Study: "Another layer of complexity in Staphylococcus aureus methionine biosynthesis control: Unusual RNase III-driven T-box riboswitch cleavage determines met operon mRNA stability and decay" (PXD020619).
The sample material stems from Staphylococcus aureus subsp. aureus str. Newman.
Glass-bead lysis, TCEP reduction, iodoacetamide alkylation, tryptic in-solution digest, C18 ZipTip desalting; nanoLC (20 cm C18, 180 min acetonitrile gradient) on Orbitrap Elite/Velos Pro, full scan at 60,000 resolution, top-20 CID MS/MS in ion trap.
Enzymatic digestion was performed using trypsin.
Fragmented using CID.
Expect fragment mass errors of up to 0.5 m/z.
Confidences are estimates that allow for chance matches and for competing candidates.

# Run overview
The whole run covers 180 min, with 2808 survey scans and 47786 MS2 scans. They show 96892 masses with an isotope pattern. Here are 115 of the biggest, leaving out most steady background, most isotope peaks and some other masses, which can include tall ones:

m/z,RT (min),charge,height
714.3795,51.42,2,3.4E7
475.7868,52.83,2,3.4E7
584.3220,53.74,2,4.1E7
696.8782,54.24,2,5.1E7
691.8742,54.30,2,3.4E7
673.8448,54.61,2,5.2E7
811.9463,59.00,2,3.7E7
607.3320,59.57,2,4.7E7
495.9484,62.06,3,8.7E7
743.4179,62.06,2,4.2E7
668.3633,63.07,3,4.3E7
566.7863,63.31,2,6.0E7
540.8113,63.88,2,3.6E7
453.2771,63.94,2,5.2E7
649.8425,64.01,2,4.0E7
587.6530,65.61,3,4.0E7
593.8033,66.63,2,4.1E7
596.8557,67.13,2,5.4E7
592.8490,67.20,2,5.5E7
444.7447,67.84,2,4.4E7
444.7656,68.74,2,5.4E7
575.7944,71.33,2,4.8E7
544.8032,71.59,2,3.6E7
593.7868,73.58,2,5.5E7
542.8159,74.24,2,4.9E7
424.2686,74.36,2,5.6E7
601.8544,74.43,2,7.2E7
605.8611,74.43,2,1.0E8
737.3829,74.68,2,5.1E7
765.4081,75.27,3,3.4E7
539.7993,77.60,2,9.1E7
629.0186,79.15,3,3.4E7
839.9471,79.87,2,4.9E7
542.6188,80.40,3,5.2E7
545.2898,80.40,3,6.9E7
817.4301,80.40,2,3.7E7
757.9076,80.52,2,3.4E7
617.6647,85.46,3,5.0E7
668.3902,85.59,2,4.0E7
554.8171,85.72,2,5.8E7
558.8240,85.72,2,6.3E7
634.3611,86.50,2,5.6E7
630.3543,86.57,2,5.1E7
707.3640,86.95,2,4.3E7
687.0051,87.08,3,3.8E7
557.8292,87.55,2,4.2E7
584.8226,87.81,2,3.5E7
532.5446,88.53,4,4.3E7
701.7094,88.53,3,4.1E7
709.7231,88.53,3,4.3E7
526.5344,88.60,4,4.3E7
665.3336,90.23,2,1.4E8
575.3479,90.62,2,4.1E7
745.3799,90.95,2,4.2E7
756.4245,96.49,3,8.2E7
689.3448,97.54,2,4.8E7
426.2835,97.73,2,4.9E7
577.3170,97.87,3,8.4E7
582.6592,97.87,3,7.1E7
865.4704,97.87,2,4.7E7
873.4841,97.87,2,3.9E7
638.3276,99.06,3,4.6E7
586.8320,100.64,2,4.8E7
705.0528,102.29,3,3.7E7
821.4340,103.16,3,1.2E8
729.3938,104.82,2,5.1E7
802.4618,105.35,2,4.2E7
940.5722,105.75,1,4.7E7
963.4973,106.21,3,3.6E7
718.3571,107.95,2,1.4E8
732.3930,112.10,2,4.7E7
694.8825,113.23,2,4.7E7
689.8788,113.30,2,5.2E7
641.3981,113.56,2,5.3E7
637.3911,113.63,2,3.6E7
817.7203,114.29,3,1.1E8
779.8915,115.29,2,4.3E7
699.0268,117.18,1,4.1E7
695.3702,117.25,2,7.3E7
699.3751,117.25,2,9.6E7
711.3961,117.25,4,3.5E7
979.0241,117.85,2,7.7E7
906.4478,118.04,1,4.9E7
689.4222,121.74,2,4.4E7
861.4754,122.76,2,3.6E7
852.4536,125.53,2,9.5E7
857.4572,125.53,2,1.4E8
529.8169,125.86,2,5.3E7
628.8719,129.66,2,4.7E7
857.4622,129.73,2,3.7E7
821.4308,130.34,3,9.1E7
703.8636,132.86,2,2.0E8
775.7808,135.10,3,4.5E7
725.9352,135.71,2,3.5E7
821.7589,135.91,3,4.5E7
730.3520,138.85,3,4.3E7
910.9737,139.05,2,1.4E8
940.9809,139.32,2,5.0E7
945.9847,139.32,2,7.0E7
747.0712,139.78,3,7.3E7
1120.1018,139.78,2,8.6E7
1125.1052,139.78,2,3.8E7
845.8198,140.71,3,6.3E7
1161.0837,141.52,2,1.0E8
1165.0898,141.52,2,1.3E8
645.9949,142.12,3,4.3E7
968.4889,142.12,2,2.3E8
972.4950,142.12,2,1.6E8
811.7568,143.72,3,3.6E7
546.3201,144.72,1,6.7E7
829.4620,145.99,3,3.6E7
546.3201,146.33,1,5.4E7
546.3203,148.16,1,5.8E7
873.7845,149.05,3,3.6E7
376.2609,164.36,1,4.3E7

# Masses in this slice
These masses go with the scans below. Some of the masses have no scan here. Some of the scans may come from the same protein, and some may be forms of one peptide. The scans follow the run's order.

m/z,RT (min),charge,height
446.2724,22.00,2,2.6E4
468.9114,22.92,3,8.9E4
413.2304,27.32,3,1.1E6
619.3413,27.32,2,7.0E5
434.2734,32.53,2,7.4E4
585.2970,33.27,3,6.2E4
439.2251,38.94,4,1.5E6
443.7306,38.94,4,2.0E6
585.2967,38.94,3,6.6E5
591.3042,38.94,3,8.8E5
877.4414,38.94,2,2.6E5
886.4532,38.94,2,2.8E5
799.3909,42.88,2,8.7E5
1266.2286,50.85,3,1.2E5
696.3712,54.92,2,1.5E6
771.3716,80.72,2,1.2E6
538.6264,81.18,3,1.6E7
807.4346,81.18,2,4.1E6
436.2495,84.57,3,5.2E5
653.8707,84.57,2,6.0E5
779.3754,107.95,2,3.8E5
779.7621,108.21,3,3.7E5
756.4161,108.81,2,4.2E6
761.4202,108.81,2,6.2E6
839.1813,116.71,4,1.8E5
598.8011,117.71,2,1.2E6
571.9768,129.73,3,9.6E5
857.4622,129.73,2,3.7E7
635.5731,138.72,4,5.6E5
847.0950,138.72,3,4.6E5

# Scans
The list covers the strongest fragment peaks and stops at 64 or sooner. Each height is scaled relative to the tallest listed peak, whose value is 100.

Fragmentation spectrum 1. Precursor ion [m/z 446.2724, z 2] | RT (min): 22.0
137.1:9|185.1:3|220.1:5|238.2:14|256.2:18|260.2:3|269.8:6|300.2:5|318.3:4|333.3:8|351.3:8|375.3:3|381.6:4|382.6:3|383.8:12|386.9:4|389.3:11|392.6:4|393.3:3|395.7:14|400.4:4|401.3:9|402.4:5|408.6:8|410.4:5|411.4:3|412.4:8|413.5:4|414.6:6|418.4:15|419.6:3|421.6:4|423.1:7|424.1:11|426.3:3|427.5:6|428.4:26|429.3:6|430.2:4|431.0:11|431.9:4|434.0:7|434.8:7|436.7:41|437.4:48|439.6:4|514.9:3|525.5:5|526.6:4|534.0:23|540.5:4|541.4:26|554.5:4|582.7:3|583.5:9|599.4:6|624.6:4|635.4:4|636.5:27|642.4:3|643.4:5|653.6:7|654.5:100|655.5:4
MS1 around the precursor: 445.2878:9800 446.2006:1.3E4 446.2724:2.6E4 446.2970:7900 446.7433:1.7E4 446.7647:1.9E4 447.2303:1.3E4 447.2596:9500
Putative peptide: TK[Label:13C(6)15N(2)]LENIR[Label:13C(6)15N(4)] (prob. 0.99)
Source protein: Uncharacterized protein (NWMN_0752, A0A0H3KF72)
Matched peaks:
mz,ion
185.1,y1
238.2,b2
333.3,b3-H2O
351.3,b3
395.7,y6²⁺
412.4,y3
437.4,precursor-H2O²⁺
541.4,y4
636.5,y5-H2O
654.5,y5
655.5,y5 isotope

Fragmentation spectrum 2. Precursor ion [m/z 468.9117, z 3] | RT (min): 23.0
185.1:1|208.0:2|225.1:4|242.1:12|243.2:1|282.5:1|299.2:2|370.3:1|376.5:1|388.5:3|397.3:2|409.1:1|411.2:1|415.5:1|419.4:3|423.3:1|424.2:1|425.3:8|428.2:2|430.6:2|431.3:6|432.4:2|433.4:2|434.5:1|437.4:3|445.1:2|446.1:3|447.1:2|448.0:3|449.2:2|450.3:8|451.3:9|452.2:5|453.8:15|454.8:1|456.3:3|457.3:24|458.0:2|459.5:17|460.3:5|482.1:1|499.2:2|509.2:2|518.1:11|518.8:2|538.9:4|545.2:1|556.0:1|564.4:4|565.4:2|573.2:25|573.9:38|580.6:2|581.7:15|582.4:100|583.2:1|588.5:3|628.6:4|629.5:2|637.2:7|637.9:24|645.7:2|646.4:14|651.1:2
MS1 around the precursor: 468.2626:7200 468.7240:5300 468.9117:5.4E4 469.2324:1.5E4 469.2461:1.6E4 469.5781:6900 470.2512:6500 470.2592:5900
Putative peptide: LQQELNDK[Label:13C(6)15N(2)]ENR[Label:13C(6)15N(4)] (prob. 0.99)
Source protein: Aminoacyltransferase FemB (femB, P0A0A8)
Matched peaks:
mz,ion
225.1,b2-NH3
242.1,b2
299.2,y2
397.3,y6²⁺
428.2,y3
453.8,y7²⁺
518.1,y8²⁺
564.4,y4
565.4,y4 isotope
582.4,y9²⁺
646.4,y10²⁺

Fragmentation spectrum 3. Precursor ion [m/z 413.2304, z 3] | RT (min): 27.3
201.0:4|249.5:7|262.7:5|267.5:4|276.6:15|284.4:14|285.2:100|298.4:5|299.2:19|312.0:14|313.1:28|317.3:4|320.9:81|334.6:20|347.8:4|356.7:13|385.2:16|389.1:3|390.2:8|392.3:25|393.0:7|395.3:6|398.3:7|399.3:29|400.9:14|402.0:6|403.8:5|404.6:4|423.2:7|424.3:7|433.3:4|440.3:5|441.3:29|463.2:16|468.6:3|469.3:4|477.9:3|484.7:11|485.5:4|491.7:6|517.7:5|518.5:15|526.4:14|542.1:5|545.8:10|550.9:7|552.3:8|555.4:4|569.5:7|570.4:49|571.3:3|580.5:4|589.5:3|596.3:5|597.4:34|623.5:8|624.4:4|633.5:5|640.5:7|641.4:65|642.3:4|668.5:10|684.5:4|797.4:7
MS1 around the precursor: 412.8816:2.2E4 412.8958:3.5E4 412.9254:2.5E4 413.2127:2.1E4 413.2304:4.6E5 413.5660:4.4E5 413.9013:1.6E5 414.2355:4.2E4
Putative peptide: FK[Label:13C(6)15N(2)]EIAAEQGTK[Label:13C(6)15N(2)] (prob. 0.99)
Source protein: Dihydrolipoyllysine-residue acetyltransferase component of pyruvate dehydrogenase complex (pdhC, Q59821)
Matched peaks:
mz,ion
284.4,b2
285.2,y5²⁺
299.2,b5²⁺
320.9,y6²⁺
334.6,b6²⁺
356.7,y7²⁺
385.2,a3
390.2,b7-H2O²⁺
395.3,b3-H2O
399.3,b7²⁺
441.3,y4
463.2,b8²⁺
477.9,y9²⁺
526.4,b4
545.8,y10²⁺
570.4,y5
571.3,y5 isotope
597.4,b5
641.4,y6
642.3,y6 isotope
668.5,b6
797.4,b7

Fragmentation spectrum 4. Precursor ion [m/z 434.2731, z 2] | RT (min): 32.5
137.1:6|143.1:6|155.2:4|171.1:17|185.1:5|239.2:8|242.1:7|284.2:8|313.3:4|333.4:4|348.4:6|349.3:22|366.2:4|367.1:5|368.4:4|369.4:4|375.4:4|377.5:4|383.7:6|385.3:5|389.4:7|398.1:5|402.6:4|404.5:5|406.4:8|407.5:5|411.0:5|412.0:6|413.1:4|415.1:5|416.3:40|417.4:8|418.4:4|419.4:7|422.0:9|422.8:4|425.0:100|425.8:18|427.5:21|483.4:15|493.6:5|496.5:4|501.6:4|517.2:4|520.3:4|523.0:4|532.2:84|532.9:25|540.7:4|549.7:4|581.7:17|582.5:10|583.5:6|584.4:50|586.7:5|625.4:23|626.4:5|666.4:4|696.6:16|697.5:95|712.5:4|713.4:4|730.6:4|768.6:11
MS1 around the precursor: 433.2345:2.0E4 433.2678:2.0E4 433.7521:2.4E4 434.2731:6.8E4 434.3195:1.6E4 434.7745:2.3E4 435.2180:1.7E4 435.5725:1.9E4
Putative peptide: VAITTQVK[Label:13C(6)15N(2)] (prob. 0.98)
Source protein: Molybdenum cofactor biosynthesis protein B (moaB, P65406)
Matched peaks:
mz,ion
143.1,a2
155.2,y1
171.1,b2
284.2,b3
349.3,y6²⁺
385.3,b4
425.0,precursor-H2O²⁺
483.4,y4
584.4,y5
697.5,y6
713.4,b7
768.6,y7

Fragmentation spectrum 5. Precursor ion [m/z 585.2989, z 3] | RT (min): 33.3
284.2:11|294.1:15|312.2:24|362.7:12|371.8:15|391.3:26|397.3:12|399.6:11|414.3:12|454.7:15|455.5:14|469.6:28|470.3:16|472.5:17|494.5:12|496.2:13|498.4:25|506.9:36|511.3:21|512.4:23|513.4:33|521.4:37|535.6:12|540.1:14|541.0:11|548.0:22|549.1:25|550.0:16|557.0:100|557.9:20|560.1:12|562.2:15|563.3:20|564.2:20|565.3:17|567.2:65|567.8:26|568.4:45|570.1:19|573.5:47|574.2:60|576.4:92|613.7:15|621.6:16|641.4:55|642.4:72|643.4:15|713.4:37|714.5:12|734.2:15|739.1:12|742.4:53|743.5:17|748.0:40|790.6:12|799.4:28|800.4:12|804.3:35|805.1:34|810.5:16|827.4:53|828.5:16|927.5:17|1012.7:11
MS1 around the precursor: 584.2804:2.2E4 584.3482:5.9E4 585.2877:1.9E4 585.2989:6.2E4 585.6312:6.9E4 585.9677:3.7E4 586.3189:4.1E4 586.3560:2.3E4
Putative peptide: RQIDGATGQNAMNHIK (prob. 0.99)
Source protein: Dihydrolipoyllysine-residue acetyltransferase component of pyruvate dehydrogenase complex (pdhC, Q59821)
Matched peaks:
mz,ion
397.3,y3
496.2,b4-NH3
506.9,y9²⁺
511.3,y4
512.4,b10-H2O²⁺
513.4,b4
521.4,b10²⁺
557.0,b11²⁺
621.6,y12²⁺
641.4,b6
642.4,y5
643.4,y5 isotope
713.4,y6
714.5,y6 isotope
742.4,b7
743.5,b7 isotope
748.0,b14²⁺
799.4,b8 or y15²⁺
804.3,b15²⁺
827.4,y7
828.5,y7 isotope
927.5,b9
1012.7,y9

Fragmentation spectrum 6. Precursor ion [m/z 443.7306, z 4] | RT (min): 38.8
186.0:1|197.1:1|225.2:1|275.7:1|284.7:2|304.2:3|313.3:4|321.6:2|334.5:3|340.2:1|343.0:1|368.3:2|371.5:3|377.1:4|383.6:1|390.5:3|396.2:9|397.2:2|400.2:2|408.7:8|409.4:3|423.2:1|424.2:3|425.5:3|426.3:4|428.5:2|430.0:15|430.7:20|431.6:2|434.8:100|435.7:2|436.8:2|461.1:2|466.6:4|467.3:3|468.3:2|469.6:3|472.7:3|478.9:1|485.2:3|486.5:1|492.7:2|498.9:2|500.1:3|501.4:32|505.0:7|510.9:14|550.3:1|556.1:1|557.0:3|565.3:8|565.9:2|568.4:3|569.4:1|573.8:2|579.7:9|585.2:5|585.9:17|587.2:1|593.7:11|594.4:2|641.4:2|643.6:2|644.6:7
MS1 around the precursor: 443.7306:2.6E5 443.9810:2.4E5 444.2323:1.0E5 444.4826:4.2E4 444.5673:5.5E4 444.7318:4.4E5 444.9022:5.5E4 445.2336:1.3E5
Putative peptide: QIDGATGQNAMNHIK[Label:13C(6)15N(2)]R[Label:13C(6)15N(4)] (prob. 0.99)
Source protein: Dihydrolipoyllysine-residue acetyltransferase component of pyruvate dehydrogenase complex (pdhC, Q59821)
Matched peaks:
mz,ion
396.2,b4-H2O or y10³⁺
408.7,y6²⁺
430.0,y11³⁺
485.2,b5
501.4,y8²⁺
510.9,y14³⁺
565.3,y9²⁺
593.7,y10²⁺
644.6,y11²⁺

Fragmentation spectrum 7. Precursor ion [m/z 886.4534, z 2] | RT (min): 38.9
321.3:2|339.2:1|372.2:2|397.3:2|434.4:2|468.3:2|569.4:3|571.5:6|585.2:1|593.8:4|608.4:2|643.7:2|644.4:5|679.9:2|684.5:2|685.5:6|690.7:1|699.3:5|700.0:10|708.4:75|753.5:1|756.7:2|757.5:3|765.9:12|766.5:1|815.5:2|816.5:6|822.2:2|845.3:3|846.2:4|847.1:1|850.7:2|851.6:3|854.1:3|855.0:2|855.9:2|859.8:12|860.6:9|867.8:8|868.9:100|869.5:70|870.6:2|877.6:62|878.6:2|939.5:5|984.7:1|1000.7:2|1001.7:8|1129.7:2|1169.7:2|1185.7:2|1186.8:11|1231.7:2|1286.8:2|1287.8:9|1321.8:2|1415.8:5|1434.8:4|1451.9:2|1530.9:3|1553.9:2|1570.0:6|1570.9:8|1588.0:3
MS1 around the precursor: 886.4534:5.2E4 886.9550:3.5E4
Putative peptide: QIDGATGQNAMNHIK[Label:13C(6)15N(2)]R[Label:13C(6)15N(4)] (prob. 0.99)
Source protein: Dihydrolipoyllysine-residue acetyltransferase component of pyruvate dehydrogenase complex (pdhC, Q59821)
Matched peaks:
mz,ion
321.3,y2
339.2,b3-H2O
434.4,y3
468.3,b5-NH3
569.4,b6-NH3
571.5,y4
593.8,y10²⁺
644.4,y11²⁺
685.5,y5
708.4,y13²⁺
753.5,b8-H2O
765.9,y14²⁺
816.5,y6
869.5,y7-H2O
877.6,precursor-H2O²⁺
939.5,b10-NH3
1001.7,y8
1169.7,y10-NH3
1186.8,y10
1287.8,y11
1321.8,b13-NH3
1415.8,y13
1434.8,b14-NH3
1530.9,y14
1570.0,b15-H2O
1570.9,b15-NH3
1588.0,b15

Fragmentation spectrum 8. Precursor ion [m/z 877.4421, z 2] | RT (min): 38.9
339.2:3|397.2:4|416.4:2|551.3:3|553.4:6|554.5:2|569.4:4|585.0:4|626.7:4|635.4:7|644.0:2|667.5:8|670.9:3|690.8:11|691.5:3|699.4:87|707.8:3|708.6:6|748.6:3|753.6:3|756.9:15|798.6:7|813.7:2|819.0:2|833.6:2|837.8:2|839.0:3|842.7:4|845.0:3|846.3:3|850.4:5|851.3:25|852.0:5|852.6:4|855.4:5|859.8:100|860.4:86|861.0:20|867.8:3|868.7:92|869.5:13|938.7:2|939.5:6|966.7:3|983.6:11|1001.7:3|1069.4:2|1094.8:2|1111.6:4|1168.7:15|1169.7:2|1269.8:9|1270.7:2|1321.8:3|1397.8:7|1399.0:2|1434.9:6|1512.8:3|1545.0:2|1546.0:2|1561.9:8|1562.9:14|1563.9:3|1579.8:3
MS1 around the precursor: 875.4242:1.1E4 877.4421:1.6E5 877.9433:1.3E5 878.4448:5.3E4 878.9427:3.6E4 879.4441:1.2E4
Against scan 7, this peptide measures about 18.02 Da lighter. Shifted by that mass: scan 7's y3 to 416.4, y4 to 553.4, y5 to 667.5, y6 to 798.6, y8 to 983.6.
Putative peptide: QIDGATGQNAMNHIKR (prob. 0.99)
Source protein: Dihydrolipoyllysine-residue acetyltransferase component of pyruvate dehydrogenase complex (pdhC, Q59821)
Matched peaks:
mz,ion
339.2,b3-H2O
397.2,b4-NH3
416.4,y3
553.4,y4
554.5,y4 isotope
569.4,b6-NH3
585.0,y10²⁺
635.4,y11²⁺
667.5,y5
670.9,y12²⁺
690.8,y13-H2O²⁺ or y13-NH3²⁺
699.4,y13²⁺
753.6,b8-H2O
756.9,y14²⁺
798.6,y6
852.6,y7-NH3
868.7,precursor-H2O²⁺
869.5,y7
939.5,b10-NH3
966.7,y8-NH3
983.6,y8
1111.6,y9
1168.7,y10
1169.7,y10 isotope
1269.8,y11
1270.7,y11 isotope
1397.8,y13
1399.0,y13 isotope
1512.8,y14
1561.9,b15-H2O
1562.9,b15-NH3
1563.9,b15-NH3 isotope
1579.8,b15

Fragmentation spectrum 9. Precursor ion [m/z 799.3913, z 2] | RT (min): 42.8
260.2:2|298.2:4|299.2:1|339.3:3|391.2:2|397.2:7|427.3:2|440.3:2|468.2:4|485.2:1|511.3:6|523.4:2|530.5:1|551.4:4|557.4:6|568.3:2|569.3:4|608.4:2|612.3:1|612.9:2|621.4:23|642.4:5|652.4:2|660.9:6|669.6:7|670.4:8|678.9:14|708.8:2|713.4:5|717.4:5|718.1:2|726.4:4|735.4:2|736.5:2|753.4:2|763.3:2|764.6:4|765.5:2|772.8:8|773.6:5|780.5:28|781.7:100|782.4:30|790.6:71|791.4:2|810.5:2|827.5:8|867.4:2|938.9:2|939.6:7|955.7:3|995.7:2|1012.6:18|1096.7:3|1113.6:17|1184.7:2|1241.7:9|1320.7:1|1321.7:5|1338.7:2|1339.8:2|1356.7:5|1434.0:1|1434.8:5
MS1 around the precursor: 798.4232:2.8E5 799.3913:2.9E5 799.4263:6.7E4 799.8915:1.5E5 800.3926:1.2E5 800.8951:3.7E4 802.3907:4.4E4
Against scan 8, this peptide measures about 156.10 Da lighter. Shifted by that mass: that scan's y5 to 511.3 (y4 here), y6 to 642.4 (y5 here), y7 to 713.4 (y6 here), y8 to 827.5 (y7 here), y10 to 1012.6 (y9 here).
Putative peptide: QIDGATGQNAMNHIK (prob. 0.99)
Source protein: Dihydrolipoyllysine-residue acetyltransferase component of pyruvate dehydrogenase complex (pdhC, Q59821)
Matched peaks:
mz,ion
339.3,b3-H2O
397.2,b4-NH3
468.2,b5-NH3
511.3,y4
557.4,y10²⁺
568.3,b6-H2O
569.3,b6-NH3
621.4,y12²⁺
642.4,y5
678.9,y13²⁺
713.4,y6
753.4,b8-H2O
790.6,precursor-H2O²⁺
827.5,y7
867.4,b9-H2O
939.6,b10-NH3
1012.6,y9
1113.6,y10
1184.7,y11
1241.7,y12
1321.7,b13-NH3
1356.7,y13
1434.8,b14-NH3

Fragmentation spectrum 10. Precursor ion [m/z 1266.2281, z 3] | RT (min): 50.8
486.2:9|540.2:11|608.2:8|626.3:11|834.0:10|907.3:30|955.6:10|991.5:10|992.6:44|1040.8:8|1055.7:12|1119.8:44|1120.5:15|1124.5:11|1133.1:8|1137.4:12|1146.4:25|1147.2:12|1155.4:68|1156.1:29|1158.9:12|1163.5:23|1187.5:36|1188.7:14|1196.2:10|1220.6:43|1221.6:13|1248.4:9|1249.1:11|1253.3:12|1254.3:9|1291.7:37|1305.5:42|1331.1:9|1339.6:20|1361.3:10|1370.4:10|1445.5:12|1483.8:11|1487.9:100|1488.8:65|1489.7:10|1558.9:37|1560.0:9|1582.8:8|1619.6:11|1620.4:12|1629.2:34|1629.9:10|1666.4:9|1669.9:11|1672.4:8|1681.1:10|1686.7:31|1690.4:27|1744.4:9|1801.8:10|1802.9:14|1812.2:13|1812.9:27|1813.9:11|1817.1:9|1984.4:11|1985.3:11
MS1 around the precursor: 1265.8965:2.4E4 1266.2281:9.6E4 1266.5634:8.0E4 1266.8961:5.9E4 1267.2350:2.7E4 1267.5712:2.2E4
Putative peptide: GHDDDSSSKEEPAKEEAPAEQ[Deamidated]APVATQTEEVDENR (prob. 0.70)
Source protein: Dihydrolipoyllysine-residue acetyltransferase component of pyruvate dehydrogenase complex (pdhC, Q59821), if the peptide is right
Matched peaks:
mz,ion
540.2,b5
907.3,b17²⁺
955.6,b18²⁺
991.5,y8
1055.7,b20²⁺
1119.8,y9 or b21²⁺
1155.4,b22²⁺
1163.5,y32³⁺
1187.5,b11
1188.7,b11 isotope
1220.6,y10
1248.4,y23-H2O²⁺
1291.7,y11
1305.5,y24²⁺
1339.6,b26²⁺
1361.3,y25-H2O²⁺
1370.4,y25²⁺
1483.8,b14
1487.9,y13
1488.8,y13 isotope
1558.9,y14
1560.0,y14 isotope
1629.2,y30²⁺
1669.9,y15-H2O
1686.7,y31²⁺
1690.4,b32²⁺
1744.4,y32²⁺
1801.8,y33²⁺
1802.9,b34-H2O²⁺
1812.2,b34²⁺
1812.9,b17
1813.9,b17 isotope
1817.1,y16

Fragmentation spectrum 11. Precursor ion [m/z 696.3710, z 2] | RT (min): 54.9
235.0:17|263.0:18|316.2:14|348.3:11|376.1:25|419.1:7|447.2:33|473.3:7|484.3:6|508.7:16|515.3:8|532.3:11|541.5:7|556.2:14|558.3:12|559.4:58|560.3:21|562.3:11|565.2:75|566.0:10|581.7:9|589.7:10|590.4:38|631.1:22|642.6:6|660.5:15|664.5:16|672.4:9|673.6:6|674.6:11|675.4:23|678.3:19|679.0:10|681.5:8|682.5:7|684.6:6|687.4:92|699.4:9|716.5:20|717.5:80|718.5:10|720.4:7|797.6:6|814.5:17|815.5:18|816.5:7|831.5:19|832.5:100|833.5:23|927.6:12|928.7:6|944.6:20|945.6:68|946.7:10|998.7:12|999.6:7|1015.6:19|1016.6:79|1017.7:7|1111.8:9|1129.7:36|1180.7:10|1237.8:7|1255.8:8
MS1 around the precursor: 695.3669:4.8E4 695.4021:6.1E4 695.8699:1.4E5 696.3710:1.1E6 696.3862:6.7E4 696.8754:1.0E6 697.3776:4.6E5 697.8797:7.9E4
Putative peptide: no peptide assigned

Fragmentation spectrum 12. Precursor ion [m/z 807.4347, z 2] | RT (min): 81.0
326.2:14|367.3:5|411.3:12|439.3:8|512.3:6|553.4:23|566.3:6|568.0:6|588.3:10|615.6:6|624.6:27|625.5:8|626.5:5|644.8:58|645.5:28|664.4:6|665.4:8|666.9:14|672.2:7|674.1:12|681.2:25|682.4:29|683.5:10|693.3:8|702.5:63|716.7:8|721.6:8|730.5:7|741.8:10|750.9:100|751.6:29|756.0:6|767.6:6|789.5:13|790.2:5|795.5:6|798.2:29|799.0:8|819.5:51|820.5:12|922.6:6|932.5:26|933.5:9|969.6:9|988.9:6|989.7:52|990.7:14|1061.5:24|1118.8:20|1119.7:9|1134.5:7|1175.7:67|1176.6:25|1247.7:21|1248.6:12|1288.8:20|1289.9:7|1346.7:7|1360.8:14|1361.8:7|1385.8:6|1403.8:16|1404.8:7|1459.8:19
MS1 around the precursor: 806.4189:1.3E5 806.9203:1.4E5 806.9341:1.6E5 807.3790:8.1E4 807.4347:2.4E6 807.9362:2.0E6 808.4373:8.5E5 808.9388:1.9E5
Putative peptide: LPDIGEGIHEGEIVK[Label:13C(6)15N(2)] (prob. 0.99)
Source protein: Dihydrolipoyllysine-residue acetyltransferase component of pyruvate dehydrogenase complex (pdhC, Q59821)
Matched peaks:
mz,ion
326.2,b3
367.3,y3
411.3,a4
439.3,b4
553.4,y5
624.6,b12²⁺
644.8,y12²⁺
682.4,b7 or y6
702.5,y13²⁺
730.5,b14²⁺
750.9,y14²⁺
767.6,a8
795.5,b8
819.5,y7
820.5,y7 isotope
932.5,b9 or y8
989.7,y9
990.7,y9 isotope
1061.5,b10
1118.8,y10 or b11
1175.7,y11
1176.6,y11 isotope
1247.7,b12
1248.6,b12 isotope
1288.8,y12
1289.9,y12 isotope
1360.8,b13
1361.8,b13 isotope
1385.8,y13-H2O
1403.8,y13
1404.8,y13 isotope
1459.8,b14

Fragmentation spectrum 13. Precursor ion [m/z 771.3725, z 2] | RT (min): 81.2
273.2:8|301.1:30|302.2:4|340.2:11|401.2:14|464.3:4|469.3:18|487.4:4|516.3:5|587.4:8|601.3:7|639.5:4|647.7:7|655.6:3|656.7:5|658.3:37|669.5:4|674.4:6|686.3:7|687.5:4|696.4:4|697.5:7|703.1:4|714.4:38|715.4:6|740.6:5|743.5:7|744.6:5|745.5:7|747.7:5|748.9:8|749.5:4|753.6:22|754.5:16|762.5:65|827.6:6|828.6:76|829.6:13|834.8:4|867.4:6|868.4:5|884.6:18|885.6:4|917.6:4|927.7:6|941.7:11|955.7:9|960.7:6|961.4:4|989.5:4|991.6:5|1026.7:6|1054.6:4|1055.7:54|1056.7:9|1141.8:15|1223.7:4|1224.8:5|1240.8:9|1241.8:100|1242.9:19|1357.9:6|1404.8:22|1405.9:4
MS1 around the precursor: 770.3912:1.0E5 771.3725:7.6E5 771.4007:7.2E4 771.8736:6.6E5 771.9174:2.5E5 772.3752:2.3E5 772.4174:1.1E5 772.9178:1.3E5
Putative peptide: HYWNIGIAADTDR[Label:13C(6)15N(4)] (prob. 0.99)
Source protein: Dihydrolipoyllysine-residue acetyltransferase component of pyruvate dehydrogenase complex (pdhC, Q59821)
Matched peaks:
mz,ion
273.2,a2
301.1,b2
401.2,y3
469.3,b3-H2O
487.4,b3
516.3,y4
587.4,y5
601.3,b4
658.3,y6
696.4,b5-H2O
697.5,b5-NH3
703.1,y12²⁺
714.4,b5
715.4,b5 isotope
743.5,a6
753.6,b6-H2O or y7-H2O
762.5,precursor-H2O²⁺
828.6,y8
829.6,y8 isotope
867.4,b7-NH3
884.6,b7
885.6,b7 isotope
927.7,a8
941.7,y9
955.7,b8
1026.7,b9
1055.7,y10
1056.7,y10 isotope
1141.8,b10
1223.7,y11-H2O
1241.8,y11
1242.9,y11 isotope
1357.9,b12
1404.8,y12
1405.9,y12 isotope

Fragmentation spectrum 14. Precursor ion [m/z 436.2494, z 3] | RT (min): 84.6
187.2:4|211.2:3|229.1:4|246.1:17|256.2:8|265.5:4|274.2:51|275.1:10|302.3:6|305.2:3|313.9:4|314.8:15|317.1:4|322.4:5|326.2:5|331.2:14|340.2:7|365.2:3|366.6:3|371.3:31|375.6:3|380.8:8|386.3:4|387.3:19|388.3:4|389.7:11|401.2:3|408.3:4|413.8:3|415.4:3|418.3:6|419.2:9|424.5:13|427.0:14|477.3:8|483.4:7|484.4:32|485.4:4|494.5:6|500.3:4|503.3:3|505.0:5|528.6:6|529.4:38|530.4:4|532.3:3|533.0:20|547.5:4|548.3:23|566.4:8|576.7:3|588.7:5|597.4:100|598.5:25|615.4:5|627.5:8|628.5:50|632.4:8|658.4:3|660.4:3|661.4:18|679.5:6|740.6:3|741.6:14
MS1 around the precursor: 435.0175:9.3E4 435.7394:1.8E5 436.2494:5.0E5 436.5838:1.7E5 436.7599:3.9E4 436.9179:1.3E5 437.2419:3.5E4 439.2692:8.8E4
Putative peptide: EK[Label:13C(6)15N(2)]NDALVNLFK[Label:13C(6)15N(2)] (prob. 0.99)
Source protein: Aminoacyltransferase FemB (femB, P0A0A8)
Matched peaks:
mz,ion
302.3,y2
314.8,y5²⁺
331.2,b6-H2O²⁺
371.3,y6²⁺
380.8,b7-H2O²⁺
389.7,b7²⁺
415.4,y3
529.4,y4
530.4,y4 isotope
548.3,b5-H2O
566.4,b5
628.5,y5
661.4,b6-H2O
679.5,b6
741.6,y6

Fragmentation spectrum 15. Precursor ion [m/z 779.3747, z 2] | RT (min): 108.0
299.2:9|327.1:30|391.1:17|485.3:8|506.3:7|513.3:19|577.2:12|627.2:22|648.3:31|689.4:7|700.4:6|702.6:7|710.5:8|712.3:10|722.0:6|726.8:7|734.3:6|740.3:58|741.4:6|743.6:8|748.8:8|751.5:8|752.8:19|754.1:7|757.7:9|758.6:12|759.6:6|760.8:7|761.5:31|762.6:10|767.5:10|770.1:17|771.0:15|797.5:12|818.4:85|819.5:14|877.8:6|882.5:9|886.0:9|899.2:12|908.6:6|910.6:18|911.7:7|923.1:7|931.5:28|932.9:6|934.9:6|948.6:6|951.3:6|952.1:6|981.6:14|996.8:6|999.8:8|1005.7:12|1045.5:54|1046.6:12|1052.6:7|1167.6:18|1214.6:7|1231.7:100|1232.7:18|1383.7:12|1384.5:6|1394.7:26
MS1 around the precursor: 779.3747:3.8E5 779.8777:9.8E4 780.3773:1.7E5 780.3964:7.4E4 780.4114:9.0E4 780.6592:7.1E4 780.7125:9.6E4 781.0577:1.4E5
Putative peptide: [Delta:H(2)C(2)]-HYWNIGIAADTDR (prob. 0.85)
Source protein: Dihydrolipoyllysine-residue acetyltransferase component of pyruvate dehydrogenase complex (pdhC, Q59821)
Matched peaks:
mz,ion
299.2,a2
327.1,b2
391.1,y3
485.3,a3
506.3,y4
513.3,b3
577.2,y5
627.2,b4
648.3,y6
712.3,a5
740.3,b5
741.4,b5 isotope
761.5,y7
762.6,y7 isotope
797.5,b6
818.4,y8
819.5,y8 isotope
882.5,a7
910.6,b7
911.7,b7 isotope
931.5,y9
981.6,b8
1045.5,y10
1046.6,y10 isotope
1052.6,b9
1167.6,b10
1214.6,y11-NH3
1231.7,y11
1232.7,y11 isotope
1383.7,b12
1384.5,b12 isotope
1394.7,y12

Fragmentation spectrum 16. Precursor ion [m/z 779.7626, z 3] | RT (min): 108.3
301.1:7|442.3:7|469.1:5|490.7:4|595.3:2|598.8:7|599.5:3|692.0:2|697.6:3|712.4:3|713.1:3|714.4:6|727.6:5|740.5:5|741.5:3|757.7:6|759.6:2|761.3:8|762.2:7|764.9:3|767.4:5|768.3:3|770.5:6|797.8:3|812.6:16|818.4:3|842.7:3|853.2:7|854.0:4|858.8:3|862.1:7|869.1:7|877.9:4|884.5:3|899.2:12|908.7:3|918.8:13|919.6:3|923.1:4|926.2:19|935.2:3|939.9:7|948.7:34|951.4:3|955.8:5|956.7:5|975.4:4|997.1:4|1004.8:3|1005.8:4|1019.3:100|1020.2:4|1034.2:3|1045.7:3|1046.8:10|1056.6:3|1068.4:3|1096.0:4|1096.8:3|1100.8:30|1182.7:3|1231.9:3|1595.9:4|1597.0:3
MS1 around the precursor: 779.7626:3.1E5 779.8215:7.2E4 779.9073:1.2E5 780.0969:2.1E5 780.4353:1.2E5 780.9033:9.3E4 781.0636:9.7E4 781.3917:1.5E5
Relative to scan 13, this peptide measures about 795.54 Da heavier. Recurring here: scan 13's b5 and b7. Moved by the same mass, divided by the ion's charge: scan 13's y12²⁺ to 1100.8 (y20²⁺ here).
Putative peptide: HYWNIGIAADTDRGLLVPVVK (prob. 0.99)
Source protein: Dihydrolipoyllysine-residue acetyltransferase component of pyruvate dehydrogenase complex (pdhC, Q59821)
Matched peaks:
mz,ion
442.3,y4
598.8,y11²⁺
692.0,y13²⁺
714.4,b5
727.6,y14²⁺
767.4,y7
768.3,y7 isotope
812.6,y16²⁺
842.7,b15²⁺
869.1,y17²⁺
884.5,b7
899.2,b16²⁺
926.2,y18²⁺
948.7,b17²⁺
997.1,b18²⁺
1019.3,y19²⁺
1046.8,b19²⁺
1100.8,y20²⁺

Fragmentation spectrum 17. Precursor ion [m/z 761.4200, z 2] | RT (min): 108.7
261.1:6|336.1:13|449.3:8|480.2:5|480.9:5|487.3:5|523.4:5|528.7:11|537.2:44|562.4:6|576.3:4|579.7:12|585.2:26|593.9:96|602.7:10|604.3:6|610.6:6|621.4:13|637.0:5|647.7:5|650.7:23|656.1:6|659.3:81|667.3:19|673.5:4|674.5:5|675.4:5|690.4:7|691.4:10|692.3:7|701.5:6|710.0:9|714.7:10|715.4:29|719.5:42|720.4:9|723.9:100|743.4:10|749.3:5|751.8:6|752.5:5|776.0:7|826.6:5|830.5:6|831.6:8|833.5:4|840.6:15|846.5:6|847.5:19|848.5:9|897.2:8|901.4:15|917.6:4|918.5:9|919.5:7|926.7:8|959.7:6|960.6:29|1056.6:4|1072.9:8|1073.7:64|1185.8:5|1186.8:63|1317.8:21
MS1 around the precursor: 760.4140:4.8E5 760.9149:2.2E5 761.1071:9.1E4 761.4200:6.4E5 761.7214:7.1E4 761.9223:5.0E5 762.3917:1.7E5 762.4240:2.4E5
Putative peptide: R[Label:13C(6)15N(4)]LLNNPELLLMEG (prob. 0.99)
Source protein: Dihydrolipoyllysine-residue acetyltransferase component of pyruvate dehydrogenase complex (pdhC, Q59821)
Matched peaks:
mz,ion
336.1,y3
449.3,y4
537.2,b9²⁺
562.4,y5
593.9,b10²⁺
604.3,b5-NH3
621.4,b5
659.3,b11²⁺
675.4,y6
690.4,a6
701.5,b6-NH3
723.9,b12²⁺
752.5,precursor-H2O²⁺
830.5,b7-NH3
847.5,b7
848.5,b7 isotope
901.4,y8
960.6,b8
1056.6,b9-NH3
1073.7,b9
1186.8,b10
1317.8,b11

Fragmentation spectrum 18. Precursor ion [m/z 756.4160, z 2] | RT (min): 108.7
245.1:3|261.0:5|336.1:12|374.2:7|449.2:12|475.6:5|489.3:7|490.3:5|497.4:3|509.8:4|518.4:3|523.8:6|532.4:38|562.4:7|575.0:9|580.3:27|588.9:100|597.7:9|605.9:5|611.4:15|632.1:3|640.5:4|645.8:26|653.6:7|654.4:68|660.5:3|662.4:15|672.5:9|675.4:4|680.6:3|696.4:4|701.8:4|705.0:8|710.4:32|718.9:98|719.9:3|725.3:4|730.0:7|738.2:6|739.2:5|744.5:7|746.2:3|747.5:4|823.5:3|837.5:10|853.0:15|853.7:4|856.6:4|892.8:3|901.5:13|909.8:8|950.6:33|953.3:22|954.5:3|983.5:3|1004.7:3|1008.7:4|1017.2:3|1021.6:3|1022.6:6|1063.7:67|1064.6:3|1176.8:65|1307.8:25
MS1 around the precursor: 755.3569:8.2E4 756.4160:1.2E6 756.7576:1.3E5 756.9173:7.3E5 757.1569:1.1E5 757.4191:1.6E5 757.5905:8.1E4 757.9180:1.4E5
Against scan 17, this peptide measures about 10.01 Da lighter. Shared peaks include scan 17's y3, y4, y5, y6 and y8. Shifted by that mass, divided by the ion's charge: scan 17's b5 to 611.4, b7 to 837.5, b8 to 950.6, b9 to 1063.7, b9²⁺ to 532.4.
Putative peptide: RLLNNPELLLMEG (prob. 0.99)
Source protein: Dihydrolipoyllysine-residue acetyltransferase component of pyruvate dehydrogenase complex (pdhC, Q59821)
Matched peaks:
mz,ion
336.1,y3
449.2,y4
497.4,b4
532.4,b9²⁺
562.4,y5
588.9,b10²⁺
611.4,b5
654.4,b11²⁺
675.4,y6
718.9,b12²⁺
747.5,precursor-H2O²⁺
837.5,b7
901.5,y8
950.6,b8
1063.7,b9
1064.6,b9 isotope
1176.8,b10
1307.8,b11

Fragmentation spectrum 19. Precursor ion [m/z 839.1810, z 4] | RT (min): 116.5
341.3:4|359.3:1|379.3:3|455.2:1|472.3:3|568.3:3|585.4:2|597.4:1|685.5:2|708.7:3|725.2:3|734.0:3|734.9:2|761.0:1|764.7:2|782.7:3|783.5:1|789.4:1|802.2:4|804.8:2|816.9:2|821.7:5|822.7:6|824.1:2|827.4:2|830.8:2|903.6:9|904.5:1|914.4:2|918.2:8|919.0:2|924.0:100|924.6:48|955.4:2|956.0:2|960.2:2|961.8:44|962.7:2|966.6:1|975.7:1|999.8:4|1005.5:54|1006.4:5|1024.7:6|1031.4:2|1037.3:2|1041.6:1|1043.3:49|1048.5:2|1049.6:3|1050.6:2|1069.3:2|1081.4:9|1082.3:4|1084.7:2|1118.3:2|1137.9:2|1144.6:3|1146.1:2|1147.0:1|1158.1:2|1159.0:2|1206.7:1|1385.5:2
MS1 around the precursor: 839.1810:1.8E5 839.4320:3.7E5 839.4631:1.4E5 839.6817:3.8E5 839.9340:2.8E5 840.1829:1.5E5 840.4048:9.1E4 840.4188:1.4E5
Putative peptide: LNLMIPSSSHLIELYNIC[Carbamidomethyl]SHPQANIYTPK (prob. 0.99)
Source protein: Uncharacterized protein (NWMN_2580, A0A0H3KAX6)
Matched peaks:
mz,ion
341.3,b3
472.3,b4
568.3,b5-NH3
585.4,b5
903.6,y15²⁺
918.2,y24-H2O³⁺ or y24-NH3³⁺
924.0,y24³⁺
960.2,y16²⁺
961.8,y25³⁺
1005.5,y26³⁺
1024.7,y17²⁺
1043.3,y27³⁺
1081.4,y18²⁺
1084.7,b19-H2O²⁺

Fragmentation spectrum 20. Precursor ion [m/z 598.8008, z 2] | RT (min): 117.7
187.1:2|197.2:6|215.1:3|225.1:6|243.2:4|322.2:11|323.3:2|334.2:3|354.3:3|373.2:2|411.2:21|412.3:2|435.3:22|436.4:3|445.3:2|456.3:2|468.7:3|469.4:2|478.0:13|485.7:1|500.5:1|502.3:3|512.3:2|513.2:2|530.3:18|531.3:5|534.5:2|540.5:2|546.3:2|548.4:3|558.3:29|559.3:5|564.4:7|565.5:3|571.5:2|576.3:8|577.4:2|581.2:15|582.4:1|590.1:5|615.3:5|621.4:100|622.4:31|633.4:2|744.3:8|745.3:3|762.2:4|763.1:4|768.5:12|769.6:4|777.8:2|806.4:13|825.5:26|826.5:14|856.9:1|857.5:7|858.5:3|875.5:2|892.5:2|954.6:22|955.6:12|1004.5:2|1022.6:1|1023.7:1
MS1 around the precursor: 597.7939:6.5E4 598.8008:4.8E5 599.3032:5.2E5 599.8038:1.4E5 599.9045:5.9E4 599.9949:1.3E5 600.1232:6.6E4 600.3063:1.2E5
Putative peptide: EIEGFGELFR (prob. 0.95)
Source protein: Molybdenum cofactor biosynthesis protein B (moaB, P65406)
Matched peaks:
mz,ion
215.1,a2
225.1,b2-H2O
243.2,b2
322.2,y2
354.3,b3-H2O
411.2,b4-H2O
435.3,y3
436.4,y3 isotope
478.0,y8²⁺
534.5,y9²⁺
548.4,a5
558.3,b5-H2O
559.3,b5-H2O isotope
564.4,y4
565.5,y4 isotope
576.3,b5
577.4,b5 isotope
615.3,b6-H2O
621.4,y5
622.4,y5 isotope
633.4,b6
744.3,b7-H2O
745.3,b7-H2O isotope
768.5,y6
769.6,y6 isotope
825.5,y7
826.5,y7 isotope
857.5,b8-H2O
858.5,b8-H2O isotope
875.5,b8
954.6,y8
955.6,y8 isotope
1004.5,b9-H2O
1022.6,b9

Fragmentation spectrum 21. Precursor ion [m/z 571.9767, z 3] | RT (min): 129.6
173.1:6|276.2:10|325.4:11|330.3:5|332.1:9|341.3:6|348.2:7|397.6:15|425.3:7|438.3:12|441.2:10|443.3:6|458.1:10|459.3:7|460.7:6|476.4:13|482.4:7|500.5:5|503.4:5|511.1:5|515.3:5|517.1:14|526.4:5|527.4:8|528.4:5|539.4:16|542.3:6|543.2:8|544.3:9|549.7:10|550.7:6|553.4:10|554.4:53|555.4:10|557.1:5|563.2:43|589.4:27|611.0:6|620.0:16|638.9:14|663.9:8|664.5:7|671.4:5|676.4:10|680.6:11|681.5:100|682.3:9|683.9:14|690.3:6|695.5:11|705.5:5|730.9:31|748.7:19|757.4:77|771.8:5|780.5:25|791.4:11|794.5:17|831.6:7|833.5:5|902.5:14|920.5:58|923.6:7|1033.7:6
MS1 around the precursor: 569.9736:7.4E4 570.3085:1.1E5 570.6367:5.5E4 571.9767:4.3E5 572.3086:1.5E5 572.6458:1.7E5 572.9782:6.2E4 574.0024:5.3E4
Putative peptide: SIFQISDEINELAVK[Label:13C(6)15N(2)] (prob. 0.99)
Source protein: Dihydrolipoyllysine-residue acetyltransferase component of pyruvate dehydrogenase complex (pdhC, Q59821)
Matched peaks:
mz,ion
173.1,a2
325.4,y3
330.3,b3-H2O
341.3,y6²⁺
348.2,b3
397.6,y7²⁺
438.3,y4
459.3,b4-NH3
460.7,b8²⁺
476.4,b4
554.4,y10-H2O²⁺
563.2,y10²⁺
589.4,b5
611.0,y11-H2O²⁺
620.0,y11²⁺
638.9,b11²⁺
676.4,b6
681.5,y6
682.3,y6 isotope
683.9,y12²⁺
695.5,b12²⁺
730.9,b13²⁺
757.4,y13²⁺
780.5,b14²⁺
791.4,b7
794.5,y7
902.5,b8-H2O
920.5,b8
923.6,y8

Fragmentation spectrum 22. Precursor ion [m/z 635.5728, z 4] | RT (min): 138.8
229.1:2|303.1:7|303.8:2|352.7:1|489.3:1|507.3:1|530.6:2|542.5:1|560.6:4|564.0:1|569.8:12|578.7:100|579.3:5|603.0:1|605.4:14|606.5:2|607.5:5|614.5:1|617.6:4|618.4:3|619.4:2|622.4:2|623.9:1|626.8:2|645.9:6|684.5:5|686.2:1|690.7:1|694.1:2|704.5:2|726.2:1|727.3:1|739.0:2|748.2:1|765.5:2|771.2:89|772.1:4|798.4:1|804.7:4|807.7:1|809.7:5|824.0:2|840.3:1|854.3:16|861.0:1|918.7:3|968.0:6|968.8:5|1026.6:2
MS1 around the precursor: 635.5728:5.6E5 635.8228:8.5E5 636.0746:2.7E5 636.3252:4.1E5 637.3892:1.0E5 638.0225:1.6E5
Putative peptide: LDPYWLYHLYDKDIVPFEGR (prob. 0.99)
Source protein: Aminoacyltransferase FemB (femB, P0A0A8)
Matched peaks:
mz,ion
229.1,b2
303.1,y5²⁺
578.7,y14-H2O³⁺
605.4,y5
606.5,y5 isotope
684.5,y16³⁺
739.0,y17³⁺
771.2,y18³⁺
804.7,b12²⁺
809.7,y19³⁺
918.7,b14²⁺
968.0,b15²⁺

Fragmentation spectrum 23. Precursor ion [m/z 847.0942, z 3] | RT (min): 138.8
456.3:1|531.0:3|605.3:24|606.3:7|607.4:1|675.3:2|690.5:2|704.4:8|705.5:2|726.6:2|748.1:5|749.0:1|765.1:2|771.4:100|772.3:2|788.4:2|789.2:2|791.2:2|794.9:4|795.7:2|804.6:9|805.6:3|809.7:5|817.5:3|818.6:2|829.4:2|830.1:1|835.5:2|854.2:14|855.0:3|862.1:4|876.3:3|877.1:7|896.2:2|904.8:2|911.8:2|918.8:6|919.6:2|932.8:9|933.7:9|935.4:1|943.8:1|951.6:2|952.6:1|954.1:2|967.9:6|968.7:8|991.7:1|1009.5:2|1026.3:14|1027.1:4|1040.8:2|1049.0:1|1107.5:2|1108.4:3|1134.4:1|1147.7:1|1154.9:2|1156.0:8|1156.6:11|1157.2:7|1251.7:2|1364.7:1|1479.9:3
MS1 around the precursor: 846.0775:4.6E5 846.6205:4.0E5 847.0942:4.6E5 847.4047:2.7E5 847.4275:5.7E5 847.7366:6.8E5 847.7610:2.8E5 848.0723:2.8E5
The same neutral mass as scan 22, at another charge and at about the same time. The peaks in common include that scan's b12²⁺, y5 and y18³⁺.
Putative peptide: LDPYWLYHLYDKDIVPFEGR (prob. 0.99)
Source protein: Aminoacyltransferase FemB (femB, P0A0A8)
Matched peaks:
mz,ion
605.3,y5
606.3,y5 isotope
704.4,y6
705.5,y6 isotope
771.4,y18³⁺
788.4,b6
789.2,b6 isotope
794.9,y13²⁺
804.6,b12²⁺
817.5,y7
818.6,y7 isotope
862.1,b13²⁺
876.3,y14²⁺
932.8,y15²⁺ or y8
951.6,b7
952.6,b7 isotope
1026.3,y16²⁺
1156.0,y18²⁺

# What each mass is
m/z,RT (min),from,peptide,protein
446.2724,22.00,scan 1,TK[Label:13C(6)15N(2)]LENIR[Label:13C(6)15N(4)],Uncharacterized protein (A0A0H3KF72)
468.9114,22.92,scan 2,LQQELNDK[Label:13C(6)15N(2)]ENR[Label:13C(6)15N(4)],femB
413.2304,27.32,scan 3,FK[Label:13C(6)15N(2)]EIAAEQGTK[Label:13C(6)15N(2)],pdhC
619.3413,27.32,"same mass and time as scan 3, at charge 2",FK[Label:13C(6)15N(2)]EIAAEQGTK[Label:13C(6)15N(2)],pdhC
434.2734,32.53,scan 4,VAITTQVK[Label:13C(6)15N(2)],moaB
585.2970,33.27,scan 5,RQIDGATGQNAMNHIK,pdhC
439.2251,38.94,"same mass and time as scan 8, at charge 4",QIDGATGQNAMNHIKR,pdhC
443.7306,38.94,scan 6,QIDGATGQNAMNHIK[Label:13C(6)15N(2)]R[Label:13C(6)15N(4)],pdhC
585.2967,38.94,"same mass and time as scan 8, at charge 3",QIDGATGQNAMNHIKR,pdhC
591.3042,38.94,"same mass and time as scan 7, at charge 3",QIDGATGQNAMNHIK[Label:13C(6)15N(2)]R[Label:13C(6)15N(4)],pdhC
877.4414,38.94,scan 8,QIDGATGQNAMNHIKR,pdhC
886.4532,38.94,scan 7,QIDGATGQNAMNHIK[Label:13C(6)15N(2)]R[Label:13C(6)15N(4)],pdhC
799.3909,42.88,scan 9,QIDGATGQNAMNHIK,pdhC
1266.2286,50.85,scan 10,GHDDDSSSKEEPAKEEAPAEQ[Deamidated]APVATQTEEVDENR (uncertain),"pdhC, if the peptide is right"
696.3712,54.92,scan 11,unknown,-
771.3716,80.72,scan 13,HYWNIGIAADTDR[Label:13C(6)15N(4)],pdhC
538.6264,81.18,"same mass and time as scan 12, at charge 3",LPDIGEGIHEGEIVK[Label:13C(6)15N(2)],pdhC
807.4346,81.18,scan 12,LPDIGEGIHEGEIVK[Label:13C(6)15N(2)],pdhC
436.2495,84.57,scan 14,EK[Label:13C(6)15N(2)]NDALVNLFK[Label:13C(6)15N(2)],femB
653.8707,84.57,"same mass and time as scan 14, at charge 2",EK[Label:13C(6)15N(2)]NDALVNLFK[Label:13C(6)15N(2)],femB
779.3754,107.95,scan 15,[Delta:H(2)C(2)]-HYWNIGIAADTDR,pdhC
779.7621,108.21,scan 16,HYWNIGIAADTDRGLLVPVVK,pdhC
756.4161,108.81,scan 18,RLLNNPELLLMEG,pdhC
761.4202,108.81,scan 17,R[Label:13C(6)15N(4)]LLNNPELLLMEG,pdhC
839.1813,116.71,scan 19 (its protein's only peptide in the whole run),LNLMIPSSSHLIELYNIC[Carbamidomethyl]SHPQANIYTPK,Uncharacterized protein (A0A0H3KAX6) (rests on one peptide)
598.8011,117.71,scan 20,EIEGFGELFR,moaB
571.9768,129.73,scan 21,SIFQISDEINELAVK[Label:13C(6)15N(2)],pdhC
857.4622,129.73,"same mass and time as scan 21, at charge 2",SIFQISDEINELAVK[Label:13C(6)15N(2)],pdhC
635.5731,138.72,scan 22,LDPYWLYHLYDKDIVPFEGR,femB
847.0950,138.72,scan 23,LDPYWLYHLYDKDIVPFEGR,femB

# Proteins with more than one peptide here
- Scans 2, 14, 22 and 23: 3 peptides of Aminoacyltransferase FemB (femB, P0A0A8). These scans cover residues 107-137 and 253-263 of its 419 residues.
- Scans 3, 5, 6, 7, 8, 9, 12, 13, 15, 16, 17, 18 and 21: 9 peptides of Dihydrolipoyllysine-residue acetyltransferase component of pyruvate dehydrogenase complex (pdhC, Q59821). These scans cover residues 7-21, 244-254, 290-310, 316-330 and 402-430 of its 430 residues. Scan 10 may belong here too.
- Scans 4 and 20: 2 peptides of Molybdenum cofactor biosynthesis protein B (moaB, P65406). These scans cover residues 59-66 and 101-110 of its 168 residues.